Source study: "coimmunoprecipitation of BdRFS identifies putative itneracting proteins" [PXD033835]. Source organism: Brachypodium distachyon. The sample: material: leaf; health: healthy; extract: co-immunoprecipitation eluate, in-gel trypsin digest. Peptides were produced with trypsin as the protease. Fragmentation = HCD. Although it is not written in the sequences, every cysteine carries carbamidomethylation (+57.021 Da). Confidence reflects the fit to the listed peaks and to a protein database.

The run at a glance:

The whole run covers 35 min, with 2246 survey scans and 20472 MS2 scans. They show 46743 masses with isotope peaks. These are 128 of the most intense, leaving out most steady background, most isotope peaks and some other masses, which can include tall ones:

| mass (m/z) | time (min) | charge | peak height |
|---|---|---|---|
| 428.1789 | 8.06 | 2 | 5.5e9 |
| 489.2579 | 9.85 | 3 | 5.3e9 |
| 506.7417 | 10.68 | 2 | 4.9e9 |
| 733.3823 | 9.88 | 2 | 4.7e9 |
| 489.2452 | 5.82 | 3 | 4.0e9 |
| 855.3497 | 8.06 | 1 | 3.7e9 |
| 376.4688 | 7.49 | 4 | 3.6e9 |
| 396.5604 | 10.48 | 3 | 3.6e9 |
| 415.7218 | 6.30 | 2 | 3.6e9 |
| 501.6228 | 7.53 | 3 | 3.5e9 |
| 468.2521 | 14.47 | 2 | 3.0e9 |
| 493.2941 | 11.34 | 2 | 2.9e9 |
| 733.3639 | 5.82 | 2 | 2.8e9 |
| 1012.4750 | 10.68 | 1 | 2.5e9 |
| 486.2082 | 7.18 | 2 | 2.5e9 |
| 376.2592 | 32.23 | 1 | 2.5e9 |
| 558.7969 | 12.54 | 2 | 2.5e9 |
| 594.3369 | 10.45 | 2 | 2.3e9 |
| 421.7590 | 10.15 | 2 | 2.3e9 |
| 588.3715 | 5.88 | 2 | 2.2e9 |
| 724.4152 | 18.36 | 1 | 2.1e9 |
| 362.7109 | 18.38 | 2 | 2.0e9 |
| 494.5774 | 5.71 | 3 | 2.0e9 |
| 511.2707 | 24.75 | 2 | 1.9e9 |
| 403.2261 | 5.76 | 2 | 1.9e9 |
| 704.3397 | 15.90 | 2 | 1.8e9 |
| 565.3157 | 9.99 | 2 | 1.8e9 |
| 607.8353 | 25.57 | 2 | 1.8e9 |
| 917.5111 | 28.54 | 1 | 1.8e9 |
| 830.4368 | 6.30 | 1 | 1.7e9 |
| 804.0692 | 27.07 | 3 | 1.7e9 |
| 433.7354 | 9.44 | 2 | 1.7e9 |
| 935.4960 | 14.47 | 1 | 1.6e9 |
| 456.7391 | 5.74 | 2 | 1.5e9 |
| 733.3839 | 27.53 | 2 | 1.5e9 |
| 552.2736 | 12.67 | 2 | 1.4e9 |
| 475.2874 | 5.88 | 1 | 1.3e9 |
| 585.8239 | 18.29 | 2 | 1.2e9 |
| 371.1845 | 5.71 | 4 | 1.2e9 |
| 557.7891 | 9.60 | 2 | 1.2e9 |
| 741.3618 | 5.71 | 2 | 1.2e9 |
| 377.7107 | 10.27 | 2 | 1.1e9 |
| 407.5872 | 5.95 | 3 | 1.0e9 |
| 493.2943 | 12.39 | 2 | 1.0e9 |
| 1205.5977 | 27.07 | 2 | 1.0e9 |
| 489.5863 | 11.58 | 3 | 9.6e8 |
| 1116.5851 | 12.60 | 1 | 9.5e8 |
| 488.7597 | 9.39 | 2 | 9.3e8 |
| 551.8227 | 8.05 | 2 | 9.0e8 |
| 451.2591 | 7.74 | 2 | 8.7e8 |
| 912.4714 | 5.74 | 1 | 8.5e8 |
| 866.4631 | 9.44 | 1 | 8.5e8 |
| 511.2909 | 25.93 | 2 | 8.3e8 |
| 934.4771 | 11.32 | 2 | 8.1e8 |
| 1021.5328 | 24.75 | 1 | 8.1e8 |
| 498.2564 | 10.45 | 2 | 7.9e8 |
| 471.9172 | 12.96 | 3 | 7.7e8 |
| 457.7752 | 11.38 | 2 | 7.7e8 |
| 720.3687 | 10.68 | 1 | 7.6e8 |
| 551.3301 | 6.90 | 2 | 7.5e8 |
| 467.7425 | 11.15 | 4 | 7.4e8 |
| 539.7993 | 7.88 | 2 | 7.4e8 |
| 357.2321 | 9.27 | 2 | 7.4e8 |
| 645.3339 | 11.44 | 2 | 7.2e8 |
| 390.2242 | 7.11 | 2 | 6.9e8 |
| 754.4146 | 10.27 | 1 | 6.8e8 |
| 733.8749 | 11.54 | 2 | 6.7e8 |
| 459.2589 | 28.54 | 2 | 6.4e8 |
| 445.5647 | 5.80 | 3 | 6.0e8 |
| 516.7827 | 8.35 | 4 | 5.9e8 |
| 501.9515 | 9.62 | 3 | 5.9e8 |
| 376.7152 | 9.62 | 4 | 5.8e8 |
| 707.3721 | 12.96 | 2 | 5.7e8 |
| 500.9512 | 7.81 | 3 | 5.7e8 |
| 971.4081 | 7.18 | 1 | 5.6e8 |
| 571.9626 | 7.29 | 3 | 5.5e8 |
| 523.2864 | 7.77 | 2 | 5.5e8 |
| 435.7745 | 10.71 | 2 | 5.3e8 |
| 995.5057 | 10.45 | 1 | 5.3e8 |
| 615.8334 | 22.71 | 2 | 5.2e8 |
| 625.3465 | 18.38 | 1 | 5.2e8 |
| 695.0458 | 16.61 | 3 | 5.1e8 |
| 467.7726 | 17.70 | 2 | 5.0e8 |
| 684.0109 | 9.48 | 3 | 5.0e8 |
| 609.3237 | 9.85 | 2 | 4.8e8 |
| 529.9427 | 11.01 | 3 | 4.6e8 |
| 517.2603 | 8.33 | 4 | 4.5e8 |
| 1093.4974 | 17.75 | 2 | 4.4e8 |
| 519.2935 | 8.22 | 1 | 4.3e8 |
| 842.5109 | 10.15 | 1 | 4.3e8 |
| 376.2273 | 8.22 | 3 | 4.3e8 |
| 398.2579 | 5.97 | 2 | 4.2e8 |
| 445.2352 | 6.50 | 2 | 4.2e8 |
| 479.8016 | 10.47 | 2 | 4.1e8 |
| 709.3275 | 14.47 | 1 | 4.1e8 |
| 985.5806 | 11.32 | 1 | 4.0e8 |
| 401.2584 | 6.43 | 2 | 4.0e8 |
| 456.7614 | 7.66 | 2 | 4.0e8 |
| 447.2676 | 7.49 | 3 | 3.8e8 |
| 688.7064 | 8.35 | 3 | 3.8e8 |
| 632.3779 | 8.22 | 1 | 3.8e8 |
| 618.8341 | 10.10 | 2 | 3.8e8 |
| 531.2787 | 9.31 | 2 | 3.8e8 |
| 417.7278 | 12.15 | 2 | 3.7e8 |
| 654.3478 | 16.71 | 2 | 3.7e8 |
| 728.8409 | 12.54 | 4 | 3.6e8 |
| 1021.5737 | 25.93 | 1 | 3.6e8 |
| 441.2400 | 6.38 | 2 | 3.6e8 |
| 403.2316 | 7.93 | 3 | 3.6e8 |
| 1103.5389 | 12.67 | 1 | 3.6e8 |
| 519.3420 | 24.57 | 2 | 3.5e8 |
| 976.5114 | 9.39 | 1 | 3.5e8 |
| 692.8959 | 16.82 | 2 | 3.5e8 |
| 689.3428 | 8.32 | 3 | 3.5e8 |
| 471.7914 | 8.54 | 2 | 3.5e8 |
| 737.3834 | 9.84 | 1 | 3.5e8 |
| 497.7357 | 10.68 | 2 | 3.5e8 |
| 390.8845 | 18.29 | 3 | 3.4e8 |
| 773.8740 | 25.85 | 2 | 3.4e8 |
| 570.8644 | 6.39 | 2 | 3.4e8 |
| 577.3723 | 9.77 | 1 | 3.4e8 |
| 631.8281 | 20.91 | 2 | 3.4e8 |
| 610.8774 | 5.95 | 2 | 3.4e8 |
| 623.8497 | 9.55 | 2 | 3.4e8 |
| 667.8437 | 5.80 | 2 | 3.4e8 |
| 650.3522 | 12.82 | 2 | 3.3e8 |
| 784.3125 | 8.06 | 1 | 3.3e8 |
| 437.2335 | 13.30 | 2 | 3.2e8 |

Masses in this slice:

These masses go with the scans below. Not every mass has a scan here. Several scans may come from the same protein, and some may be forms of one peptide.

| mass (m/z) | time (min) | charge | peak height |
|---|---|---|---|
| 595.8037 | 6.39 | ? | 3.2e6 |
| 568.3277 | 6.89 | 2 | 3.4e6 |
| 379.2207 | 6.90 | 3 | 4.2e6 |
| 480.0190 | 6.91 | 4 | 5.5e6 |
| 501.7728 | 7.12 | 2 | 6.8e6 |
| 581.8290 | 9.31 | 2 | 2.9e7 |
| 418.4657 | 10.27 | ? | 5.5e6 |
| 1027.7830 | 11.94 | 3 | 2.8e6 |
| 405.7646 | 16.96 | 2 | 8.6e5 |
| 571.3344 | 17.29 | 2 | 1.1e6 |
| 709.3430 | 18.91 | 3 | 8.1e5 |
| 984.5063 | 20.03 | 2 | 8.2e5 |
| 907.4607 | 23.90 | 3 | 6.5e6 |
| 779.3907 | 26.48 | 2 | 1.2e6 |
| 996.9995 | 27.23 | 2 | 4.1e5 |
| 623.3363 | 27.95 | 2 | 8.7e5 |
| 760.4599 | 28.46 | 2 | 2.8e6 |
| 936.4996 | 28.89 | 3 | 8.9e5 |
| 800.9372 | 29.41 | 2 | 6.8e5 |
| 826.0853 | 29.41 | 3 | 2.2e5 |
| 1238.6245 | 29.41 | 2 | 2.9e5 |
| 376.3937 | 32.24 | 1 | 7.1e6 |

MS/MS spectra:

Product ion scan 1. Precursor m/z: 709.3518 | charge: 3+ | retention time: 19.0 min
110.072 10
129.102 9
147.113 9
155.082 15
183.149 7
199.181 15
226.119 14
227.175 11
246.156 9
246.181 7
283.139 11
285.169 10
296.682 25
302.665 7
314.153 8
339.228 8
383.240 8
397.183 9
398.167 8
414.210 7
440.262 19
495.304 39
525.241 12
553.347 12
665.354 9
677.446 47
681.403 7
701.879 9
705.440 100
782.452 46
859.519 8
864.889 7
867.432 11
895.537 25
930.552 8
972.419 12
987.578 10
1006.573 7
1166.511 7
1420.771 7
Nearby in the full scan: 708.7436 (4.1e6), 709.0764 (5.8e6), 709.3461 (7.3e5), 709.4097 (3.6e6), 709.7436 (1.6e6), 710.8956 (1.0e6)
Identified fragments: immonium H (110.072), a2 (199.181), b2 (227.175), y2 (246.156), y10 (1166.511)
Hits:
1. ILATPGAHQAPCCFDALGAR (0.60)
2. anything else (0.40)
Protein: Isocitrate lyase (LOC100833450, I1IX27), if the peptide is right
Likely co-fragmented peptide: AGRPIPIPGAGNQITQLGHVK, charge 3, m/z 708.74; its peaks: y1 (147.113), y2 (246.181), b3 (285.169), y3 (383.240), y4 (440.262), b5 (495.304), y5 (553.347), y6 (681.403), b7 (705.440), y7 (782.452), b9 (859.519), y8 (895.537), b10 (930.552), b11 (987.578)

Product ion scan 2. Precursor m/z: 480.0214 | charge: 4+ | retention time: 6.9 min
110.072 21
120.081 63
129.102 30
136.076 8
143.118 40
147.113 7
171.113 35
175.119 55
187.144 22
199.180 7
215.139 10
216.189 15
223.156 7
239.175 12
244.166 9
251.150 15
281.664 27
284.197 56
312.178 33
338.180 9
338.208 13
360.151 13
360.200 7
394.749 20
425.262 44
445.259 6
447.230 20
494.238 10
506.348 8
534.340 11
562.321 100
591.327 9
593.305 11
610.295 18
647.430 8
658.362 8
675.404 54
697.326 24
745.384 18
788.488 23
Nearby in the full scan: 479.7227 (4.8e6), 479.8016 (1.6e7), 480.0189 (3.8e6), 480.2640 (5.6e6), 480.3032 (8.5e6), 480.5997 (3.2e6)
Identified fragments: immonium H (110.072), y1-H2O (129.102), y1 (147.113), a2 (223.156), y2 (244.166), b2 (251.150), b4 (494.238), b5 (593.305)
Hits:
1. HLENVISKDPNLNKAPK (0.70)
2. anything else (0.30)
Protein: phosphoglucomutase (alpha-D-glucose-1,6-bisphosphate-dependent) (LOC100845876, I1GUT6), if the peptide is right

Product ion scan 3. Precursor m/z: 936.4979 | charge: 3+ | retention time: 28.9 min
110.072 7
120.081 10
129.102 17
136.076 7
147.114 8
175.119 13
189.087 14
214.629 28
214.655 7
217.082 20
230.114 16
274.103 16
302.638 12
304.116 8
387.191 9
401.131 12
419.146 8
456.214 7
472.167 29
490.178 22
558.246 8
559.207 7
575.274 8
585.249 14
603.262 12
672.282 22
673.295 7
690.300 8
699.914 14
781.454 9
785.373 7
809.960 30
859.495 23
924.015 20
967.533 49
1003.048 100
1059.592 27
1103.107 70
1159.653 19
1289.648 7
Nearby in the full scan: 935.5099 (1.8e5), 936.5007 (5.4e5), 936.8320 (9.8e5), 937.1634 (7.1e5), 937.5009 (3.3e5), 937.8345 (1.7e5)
Identified fragments: immonium Y (136.076), y1 (175.119), a2 (189.087), b2 (217.082), internal SDA (274.103), b3 (304.116), internal SDAL (387.191), b4-H2O (401.131), b4 (419.146), b5-H2O (472.167), b5 (490.178), b6-H2O (585.249), b6 (603.262), b7-H2O (672.282), b7 (690.300), y13++ (699.914), y14++ (781.454), b8-H2O (785.373), y15++ (809.960), y16++ (859.495), y17++ (924.015), y18++ (967.533), y19++ (1003.048), y20++ (1059.592), y21++ (1103.107), y22++ (1159.653)
Hits:
1. SESDALSIASEVGYPVVVRPSYVLGGR (0.99)
Protein: Carbamoyl phosphate synthase arginine-specific large chain, chloroplastic (LOC100839092, I1HNQ9)

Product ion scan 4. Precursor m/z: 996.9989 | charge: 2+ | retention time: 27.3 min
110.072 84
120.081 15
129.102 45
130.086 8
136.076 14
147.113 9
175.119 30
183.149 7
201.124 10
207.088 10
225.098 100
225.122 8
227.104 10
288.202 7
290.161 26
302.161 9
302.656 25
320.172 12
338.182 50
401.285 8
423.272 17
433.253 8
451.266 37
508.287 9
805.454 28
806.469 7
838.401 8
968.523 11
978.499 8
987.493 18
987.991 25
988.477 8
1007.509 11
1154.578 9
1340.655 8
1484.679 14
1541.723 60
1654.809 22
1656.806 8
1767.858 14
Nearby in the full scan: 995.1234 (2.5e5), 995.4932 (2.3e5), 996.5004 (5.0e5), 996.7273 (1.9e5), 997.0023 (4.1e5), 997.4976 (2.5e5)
Identified fragments: immonium H (110.072), immonium F (120.081), y1 (175.119), internal SL (201.124), b2-H2O (207.088), b2 (225.098), y2 (288.202), b3-H2O (320.172), b3 (338.182), y3 (401.285), a4 (423.272), b4-H2O (433.253), b4 (451.266), b5 (508.287), y6 (805.454), b9 (838.401), precursor-H2O++ (987.493), precursor-NH3++ (987.991), y8 (1007.509), y9 (1154.578), y11 (1340.655), y13 (1484.679), y14 (1541.723), y15 (1654.809)
Hits:
1. HSLIGGSGEFSDFQEILR as its M+1 isotope (0.99)
Protein: Proteasome subunit beta (LOC100831784, I1IRU0)

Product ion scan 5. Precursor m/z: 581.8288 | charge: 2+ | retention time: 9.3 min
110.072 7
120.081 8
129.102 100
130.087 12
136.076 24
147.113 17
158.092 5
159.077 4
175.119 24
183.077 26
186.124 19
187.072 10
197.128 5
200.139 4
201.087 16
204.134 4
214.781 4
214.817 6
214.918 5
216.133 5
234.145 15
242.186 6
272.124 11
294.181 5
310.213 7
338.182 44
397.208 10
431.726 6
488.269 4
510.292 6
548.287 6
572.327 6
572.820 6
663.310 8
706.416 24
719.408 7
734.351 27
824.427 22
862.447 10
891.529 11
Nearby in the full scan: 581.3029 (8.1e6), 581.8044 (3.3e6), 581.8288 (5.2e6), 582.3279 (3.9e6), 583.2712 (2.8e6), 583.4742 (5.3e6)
Identified fragments: y1-H2O (129.102), y1-NH3 (130.087), immonium Y (136.076), y1 (147.113), b2-H2O (183.077), b2 (201.087), y2-H2O (216.133), y2 (234.145), b3 (272.124), internal PVL (310.213), y3 (397.208), y4 (510.292), precursor-H2O++ (572.820), y6 (706.416), y8 (891.529)
Hits:
1. (ac)-SAAGKPVLYSK (0.99)
Protein: GST N-terminal domain-containing protein (BRADI_4g40178v3, A0A0Q3HU77)

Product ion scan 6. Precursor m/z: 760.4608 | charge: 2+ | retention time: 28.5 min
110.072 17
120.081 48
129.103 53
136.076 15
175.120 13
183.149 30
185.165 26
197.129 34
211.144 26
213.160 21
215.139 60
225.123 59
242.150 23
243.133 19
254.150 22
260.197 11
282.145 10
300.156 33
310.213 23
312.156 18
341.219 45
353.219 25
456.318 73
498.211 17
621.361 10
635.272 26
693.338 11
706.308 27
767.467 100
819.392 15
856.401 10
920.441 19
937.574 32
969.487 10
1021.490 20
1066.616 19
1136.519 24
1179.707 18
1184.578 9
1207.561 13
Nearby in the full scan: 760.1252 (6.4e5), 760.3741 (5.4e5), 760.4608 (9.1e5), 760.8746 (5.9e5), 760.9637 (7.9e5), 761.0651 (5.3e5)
Identified fragments: y1-H2O (129.103), a2 (185.165), b2 (213.160), y2 (260.197), internal IPV (310.213), internal PVD (312.156), b3 (341.219), y4 (456.318), internal PVDPVL (621.361), y7 (767.467), y9 (937.574), y10 (1066.616), y11 (1179.707)
Hits:
1. VLQLEGIPVDPVLK (0.99)
Protein: Carbamoyl phosphate synthase arginine-specific large chain, chloroplastic (LOC100839092, I1HNQ9)
Likely co-fragmented peptide: ELGVPIVMHDYLTGGFTANTTLAHYCR, charge 4, m/z 759.88; its peaks: y1 (175.120), b2 (243.133), b3 (300.156), y3 (498.211), y4 (635.272), y5 (706.308), y6 (819.392), y7 (920.441), y8 (1021.490)

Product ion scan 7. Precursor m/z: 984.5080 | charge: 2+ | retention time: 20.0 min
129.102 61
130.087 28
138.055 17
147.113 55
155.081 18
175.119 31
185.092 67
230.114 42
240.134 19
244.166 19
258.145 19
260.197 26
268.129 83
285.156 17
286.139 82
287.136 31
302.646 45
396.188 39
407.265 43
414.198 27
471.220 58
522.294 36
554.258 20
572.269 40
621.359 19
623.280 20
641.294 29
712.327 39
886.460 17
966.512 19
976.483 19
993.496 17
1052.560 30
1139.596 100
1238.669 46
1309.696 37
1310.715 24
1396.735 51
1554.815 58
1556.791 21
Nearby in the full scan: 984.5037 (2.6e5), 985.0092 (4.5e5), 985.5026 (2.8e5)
Identified fragments: y1-H2O (129.102), y1-NH3 (130.087), y1 (147.113), b2 (185.092), internal TQ (230.114), a3 (258.145), y2 (260.197), b3-H2O (268.129), b3 (286.139), internal TQG (287.136), b4-H2O (396.188), y3 (407.265), b4 (414.198), b5 (471.220), y4 (522.294), b6-H2O (554.258), b6 (572.269), y5 (621.359), b7-H2O (641.294), b8-H2O (712.327), y9 (1052.560), y10 (1139.596), y11 (1238.669), y12 (1309.696), y13 (1396.735), y15 (1554.815)
Hits:
1. (ac)-AATQGTSAVSSSEKVDFLK (0.99)
Protein: phosphoglucomutase (alpha-D-glucose-1,6-bisphosphate-dependent) (LOC100845876, I1GUT6)

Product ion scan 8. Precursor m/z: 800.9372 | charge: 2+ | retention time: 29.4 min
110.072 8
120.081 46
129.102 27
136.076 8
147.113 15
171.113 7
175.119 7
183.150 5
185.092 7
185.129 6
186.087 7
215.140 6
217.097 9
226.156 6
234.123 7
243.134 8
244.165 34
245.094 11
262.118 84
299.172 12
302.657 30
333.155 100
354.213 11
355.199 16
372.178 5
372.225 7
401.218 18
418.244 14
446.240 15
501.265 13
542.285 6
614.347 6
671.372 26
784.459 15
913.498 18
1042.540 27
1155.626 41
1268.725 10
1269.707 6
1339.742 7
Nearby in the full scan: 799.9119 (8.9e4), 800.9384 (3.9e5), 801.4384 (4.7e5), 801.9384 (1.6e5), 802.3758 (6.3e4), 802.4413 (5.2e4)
Identified fragments: immonium F (120.081), y1-H2O (129.102), y1 (147.113), internal LG (171.113), internal AI (185.129), internal NA (186.087), internal LE-CO (215.140), y2-H2O (226.156), a2 (234.123), internal LE (243.134), y2 (244.165), b2-NH3 (245.094), b2 (262.118), internal NAI (299.172), b3 (333.155), y3-H2O (354.213), y3-NH3 (355.199), internal LEE (372.178), y3 (372.225), a4 (418.244), b4 (446.240), y4 (501.265), y5 (614.347), y6 (671.372), y7 (784.459), y8 (913.498), y9 (1042.540), y10 (1155.626), y12 (1339.742)
Hits:
1. FNAILEELGIEQPK (0.99)
Protein: Carbamoyl phosphate synthase arginine-specific large chain, chloroplastic (LOC100839092, I1HNQ9)

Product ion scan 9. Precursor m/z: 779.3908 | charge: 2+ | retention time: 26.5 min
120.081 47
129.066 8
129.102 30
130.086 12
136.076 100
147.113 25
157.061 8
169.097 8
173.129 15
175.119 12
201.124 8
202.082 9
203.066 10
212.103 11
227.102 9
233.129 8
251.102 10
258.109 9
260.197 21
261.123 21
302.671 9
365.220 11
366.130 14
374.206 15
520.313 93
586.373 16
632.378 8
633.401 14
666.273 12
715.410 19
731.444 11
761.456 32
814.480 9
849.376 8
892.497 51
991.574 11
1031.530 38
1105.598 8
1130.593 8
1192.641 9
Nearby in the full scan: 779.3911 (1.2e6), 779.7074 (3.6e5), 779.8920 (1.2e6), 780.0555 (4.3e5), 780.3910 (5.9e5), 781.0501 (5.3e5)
Identified fragments: internal GA (129.066), y1-H2O (129.102), y1-NH3 (130.086), immonium Y (136.076), y1 (147.113), internal SN (202.082), b2 (203.066), internal PY-CO (233.129), internal YS (251.102), y2 (260.197), internal PY (261.123), b3 (366.130), internal LPY (374.206), y4 (520.313), y5 (633.401), b6 (666.273), y7 (761.456), y8 (892.497), y9 (991.574), y10 (1105.598), y11 (1192.641)
Hits:
1. SDYSNVMGALPYLK (0.99)
Protein: 50S ribosomal protein L35 (LOC100839673, I1GKA2)

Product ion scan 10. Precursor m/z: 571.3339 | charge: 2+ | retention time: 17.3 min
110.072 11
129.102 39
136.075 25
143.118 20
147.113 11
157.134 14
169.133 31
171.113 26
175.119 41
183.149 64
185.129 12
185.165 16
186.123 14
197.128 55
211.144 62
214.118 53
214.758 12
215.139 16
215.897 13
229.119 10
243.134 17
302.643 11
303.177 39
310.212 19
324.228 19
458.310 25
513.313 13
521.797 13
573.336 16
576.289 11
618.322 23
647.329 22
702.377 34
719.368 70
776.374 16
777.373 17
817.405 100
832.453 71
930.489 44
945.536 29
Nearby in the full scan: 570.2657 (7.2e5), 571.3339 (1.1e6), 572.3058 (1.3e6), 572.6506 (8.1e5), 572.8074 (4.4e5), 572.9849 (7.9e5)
Identified fragments: a2 (169.133), y1 (175.119), b2 (197.128), y3 (303.177), b3 (310.212), internal PII (324.228), y10++ (521.797), y6 (618.322), y7 (719.368), y8 (832.453), y9 (945.536)
Hits:
1. VPIITTVDGAR (0.99)
Protein: Carbamoyl phosphate synthase arginine-specific large chain, chloroplastic (LOC100839092, I1HNQ9)

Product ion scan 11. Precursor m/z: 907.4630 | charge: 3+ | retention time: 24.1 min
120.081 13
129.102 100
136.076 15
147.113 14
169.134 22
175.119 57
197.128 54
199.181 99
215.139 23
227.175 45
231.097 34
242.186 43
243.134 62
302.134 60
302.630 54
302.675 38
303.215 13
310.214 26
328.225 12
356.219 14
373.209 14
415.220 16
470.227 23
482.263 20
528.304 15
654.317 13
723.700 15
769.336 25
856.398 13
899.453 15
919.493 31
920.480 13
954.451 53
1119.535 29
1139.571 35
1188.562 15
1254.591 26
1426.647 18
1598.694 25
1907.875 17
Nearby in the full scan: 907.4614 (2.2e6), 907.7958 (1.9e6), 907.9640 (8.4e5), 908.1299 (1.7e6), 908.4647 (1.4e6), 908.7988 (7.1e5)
Identified fragments: immonium Y (136.076), internal VP-CO (169.134), y1 (175.119), internal VP (197.128), a2 (199.181), internal IT (215.139), b2 (227.175), internal TE (231.097), internal IK (242.186), internal TEA (302.134), y2 (303.215), b3-H2O (310.214), b3 (328.225), internal ITEA (415.220), internal PVIGD (482.263), b5 (528.304), y16++ (856.398), y8 (919.493), y18++ (954.451), y10 (1139.571), y23-NH3++ (1188.562), y11 (1254.591), y13 (1426.647), y15 (1598.694), y18 (1907.875)
Hits:
1. LITEAVSVPVIGDGDN(deam)GYGNSMNIKR (0.85)
2. anything else (0.15)
Protein: Isocitrate lyase (LOC100833450, I1IX27)

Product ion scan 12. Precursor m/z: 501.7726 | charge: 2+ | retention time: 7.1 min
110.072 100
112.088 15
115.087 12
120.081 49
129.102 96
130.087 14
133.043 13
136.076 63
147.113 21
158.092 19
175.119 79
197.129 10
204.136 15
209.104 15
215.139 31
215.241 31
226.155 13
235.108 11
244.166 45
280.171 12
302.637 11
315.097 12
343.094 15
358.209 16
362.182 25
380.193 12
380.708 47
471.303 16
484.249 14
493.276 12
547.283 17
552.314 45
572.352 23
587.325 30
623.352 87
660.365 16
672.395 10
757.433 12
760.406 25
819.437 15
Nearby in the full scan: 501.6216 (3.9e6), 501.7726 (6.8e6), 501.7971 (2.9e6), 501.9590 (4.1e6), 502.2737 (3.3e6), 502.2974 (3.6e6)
Identified fragments: immonium H (110.072), immonium R-NH3 (112.088), immonium Y (136.076), y1-NH3 (158.092), y1 (175.119), internal HA (209.104), a2 (215.139), internal AY (235.108), b3-H2O (362.182), b3 (380.193), y6++ (380.708), y4 (552.314), y5 (623.352), y6 (760.406)
Hits:
1. EIHAYLTR (0.98)
Protein: Proteasome subunit beta (LOC100831784, I1IRU0)

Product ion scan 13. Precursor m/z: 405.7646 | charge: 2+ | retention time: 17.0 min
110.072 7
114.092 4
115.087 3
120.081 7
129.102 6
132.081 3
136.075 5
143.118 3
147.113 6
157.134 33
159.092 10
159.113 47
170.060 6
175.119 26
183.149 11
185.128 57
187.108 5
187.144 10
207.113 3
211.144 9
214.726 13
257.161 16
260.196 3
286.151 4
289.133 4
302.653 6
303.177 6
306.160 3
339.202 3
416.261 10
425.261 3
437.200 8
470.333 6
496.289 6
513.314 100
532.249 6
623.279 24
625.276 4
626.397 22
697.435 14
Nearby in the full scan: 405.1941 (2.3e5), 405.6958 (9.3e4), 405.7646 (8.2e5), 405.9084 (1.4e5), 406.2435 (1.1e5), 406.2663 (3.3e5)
Identified fragments: a2 (157.134), y1 (175.119), internal LP-CO (183.149), b2 (185.128), internal LP (211.144), y4++ (257.161), y2-NH3 (286.151), y2 (303.177), internal PIQ (339.202), y3 (416.261), y4-NH3 (496.289), y4 (513.314), y5 (626.397), y6 (697.435)
Hits:
1. LALPIQR (0.99)
Protein: Carbamoyl phosphate synthase arginine-specific large chain, chloroplastic (LOC100839092, I1HNQ9)

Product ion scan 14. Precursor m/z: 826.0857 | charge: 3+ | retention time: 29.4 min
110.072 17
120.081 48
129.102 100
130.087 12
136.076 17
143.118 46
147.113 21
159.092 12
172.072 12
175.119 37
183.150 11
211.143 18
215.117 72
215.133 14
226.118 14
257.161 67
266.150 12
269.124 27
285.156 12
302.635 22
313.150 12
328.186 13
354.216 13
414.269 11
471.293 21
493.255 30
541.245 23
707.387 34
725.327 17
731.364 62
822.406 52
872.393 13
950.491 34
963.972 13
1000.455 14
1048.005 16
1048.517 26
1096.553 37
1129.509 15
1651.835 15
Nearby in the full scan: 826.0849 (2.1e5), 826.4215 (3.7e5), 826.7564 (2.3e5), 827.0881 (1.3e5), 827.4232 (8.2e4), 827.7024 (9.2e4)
Identified fragments: immonium F (120.081), b3 (172.072), y1 (175.119), internal PAG (226.118), a4 (257.161), internal PPA (266.150), b4 (285.156), internal PAGS (313.150), y4 (493.255), internal PPAGSM (541.245), y6 (707.387), y7 (822.406), y8 (950.491), y17++ (963.972), y19++ (1048.005), y20++ (1096.553), y14 (1651.835)
Hits:
1. GGGIPPAGSMPSFQEIKDTLGFNR (0.90)
Protein: Isocitrate lyase (LOC100833450, I1IX27)

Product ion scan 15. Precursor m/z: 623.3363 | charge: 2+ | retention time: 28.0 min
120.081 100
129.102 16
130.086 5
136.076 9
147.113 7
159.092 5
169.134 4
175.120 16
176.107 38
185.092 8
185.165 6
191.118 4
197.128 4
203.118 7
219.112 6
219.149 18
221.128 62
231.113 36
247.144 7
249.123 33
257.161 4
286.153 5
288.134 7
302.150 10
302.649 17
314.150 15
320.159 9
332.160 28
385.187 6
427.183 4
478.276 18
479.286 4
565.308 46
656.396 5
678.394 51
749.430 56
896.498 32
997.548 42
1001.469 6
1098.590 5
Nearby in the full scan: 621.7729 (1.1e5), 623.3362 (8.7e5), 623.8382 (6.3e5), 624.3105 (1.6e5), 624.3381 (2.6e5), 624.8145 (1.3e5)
Identified fragments: immonium F (120.081), y1 (175.120), internal FA-CO (191.118), internal FA (219.112), internal FV-CO (219.149), a2 (221.128), b2-H2O (231.113), internal FV (247.144), b2 (249.123), y2-NH3 (257.161), internal TFA-H2O (302.150), internal TFA (320.159), b3-H2O (332.160), y4 (478.276), y5 (565.308), y6 (678.394), y7 (749.430), y8 (896.498), y9 (997.548), y10 (1098.590)
Hits:
1. FTTFALSGFVR (0.99)
Protein: Small ribosomal subunit protein eS21 (BRADI_1g62691v3, A0A2K2DT25)

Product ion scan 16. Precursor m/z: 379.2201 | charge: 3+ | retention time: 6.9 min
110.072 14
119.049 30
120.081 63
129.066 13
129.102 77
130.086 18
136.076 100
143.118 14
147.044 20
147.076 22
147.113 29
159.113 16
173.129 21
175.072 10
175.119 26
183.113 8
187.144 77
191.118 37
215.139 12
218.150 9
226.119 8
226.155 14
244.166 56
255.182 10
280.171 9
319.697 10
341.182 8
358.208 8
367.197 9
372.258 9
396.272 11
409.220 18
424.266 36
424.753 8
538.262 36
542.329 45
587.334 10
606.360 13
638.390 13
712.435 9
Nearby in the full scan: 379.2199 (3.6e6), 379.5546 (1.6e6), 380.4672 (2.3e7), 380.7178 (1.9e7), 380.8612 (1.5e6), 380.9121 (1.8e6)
Identified fragments: immonium F (120.081), y1-H2O (129.102), y1-NH3 (130.086), a2 (147.076), y1 (147.113), b2 (175.072), y2 (218.150), y7++ (424.753), y5 (606.360)
Hits:
1. SSINKFQIAK (0.99)
Protein: Proteasome subunit beta (LOC100831784, I1IRU0)

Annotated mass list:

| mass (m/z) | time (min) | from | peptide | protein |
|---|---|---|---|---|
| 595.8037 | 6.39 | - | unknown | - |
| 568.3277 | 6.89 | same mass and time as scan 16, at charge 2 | SSINKFQIAK | Proteasome subunit beta (I1IRU0) |
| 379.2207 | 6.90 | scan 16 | SSINKFQIAK | Proteasome subunit beta (I1IRU0) |
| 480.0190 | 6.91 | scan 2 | HLENVISKDPNLNKAPK (uncertain) | phosphoglucomutase (alpha-D-glucose-1,6-bisphosphate-dependent) (I1GUT6), if the peptide is right |
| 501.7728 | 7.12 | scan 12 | EIHAYLTR | Proteasome subunit beta (I1IRU0) |
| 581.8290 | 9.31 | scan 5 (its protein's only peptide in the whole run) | (ac)-SAAGKPVLYSK | GST N-terminal domain-containing protein (A0A0Q3HU77) (rests on one peptide) |
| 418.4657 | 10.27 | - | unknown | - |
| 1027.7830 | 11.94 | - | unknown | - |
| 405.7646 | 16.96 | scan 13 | LALPIQR | Carbamoyl phosphate synthase arginine-specific large chain, chloroplastic (I1HNQ9) |
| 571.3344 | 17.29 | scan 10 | VPIITTVDGAR | Carbamoyl phosphate synthase arginine-specific large chain, chloroplastic (I1HNQ9) |
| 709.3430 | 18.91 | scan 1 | ILATPGAHQAPCCFDALGAR (uncertain) | Isocitrate lyase (I1IX27), if the peptide is right |
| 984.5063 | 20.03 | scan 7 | (ac)-AATQGTSAVSSSEKVDFLK | phosphoglucomutase (alpha-D-glucose-1,6-bisphosphate-dependent) (I1GUT6) |
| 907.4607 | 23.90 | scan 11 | LITEAVSVPVIGDGDN(deam)GYGNSMNIKR | Isocitrate lyase (I1IX27) |
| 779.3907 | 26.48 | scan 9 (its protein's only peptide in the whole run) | SDYSNVMGALPYLK | 50S ribosomal protein L35 (I1GKA2) (rests on one peptide) |
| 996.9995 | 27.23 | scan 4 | HSLIGGSGEFSDFQEILR as its M+1 isotope | Proteasome subunit beta (I1IRU0) |
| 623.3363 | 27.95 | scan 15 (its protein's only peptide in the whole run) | FTTFALSGFVR | Small ribosomal subunit protein eS21 (A0A2K2DT25) (rests on one peptide) |
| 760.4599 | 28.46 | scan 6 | VLQLEGIPVDPVLK | Carbamoyl phosphate synthase arginine-specific large chain, chloroplastic (I1HNQ9) |
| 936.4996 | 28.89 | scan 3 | SESDALSIASEVGYPVVVRPSYVLGGR | Carbamoyl phosphate synthase arginine-specific large chain, chloroplastic (I1HNQ9) |
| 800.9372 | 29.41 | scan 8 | FNAILEELGIEQPK | Carbamoyl phosphate synthase arginine-specific large chain, chloroplastic (I1HNQ9) |
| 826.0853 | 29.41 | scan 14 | GGGIPPAGSMPSFQEIKDTLGFNR | Isocitrate lyase (I1IX27) |
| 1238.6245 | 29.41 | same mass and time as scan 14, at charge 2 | GGGIPPAGSMPSFQEIKDTLGFNR | Isocitrate lyase (I1IX27) |
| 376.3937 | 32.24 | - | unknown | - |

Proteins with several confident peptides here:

- Scans 3, 6, 8, 10 and 13: 5 peptides of Carbamoyl phosphate synthase arginine-specific large chain, chloroplastic (LOC100839092, I1HNQ9). These scans cover residues 719-725, 760-773, 779-805, 1064-1077 and 1123-1133 of its 1172 residues.
- Scans 4, 12 and 16: 3 peptides of Proteasome subunit beta (LOC100831784, I1IRU0). These scans cover residues 68-85, 107-114 and 204-213 of its 247 residues.
- Scans 11 and 14: 2 peptides of Isocitrate lyase (LOC100833450, I1IX27). These scans cover residues 90-115 and 276-299 of its 321 residues. Scan 1 may belong here too.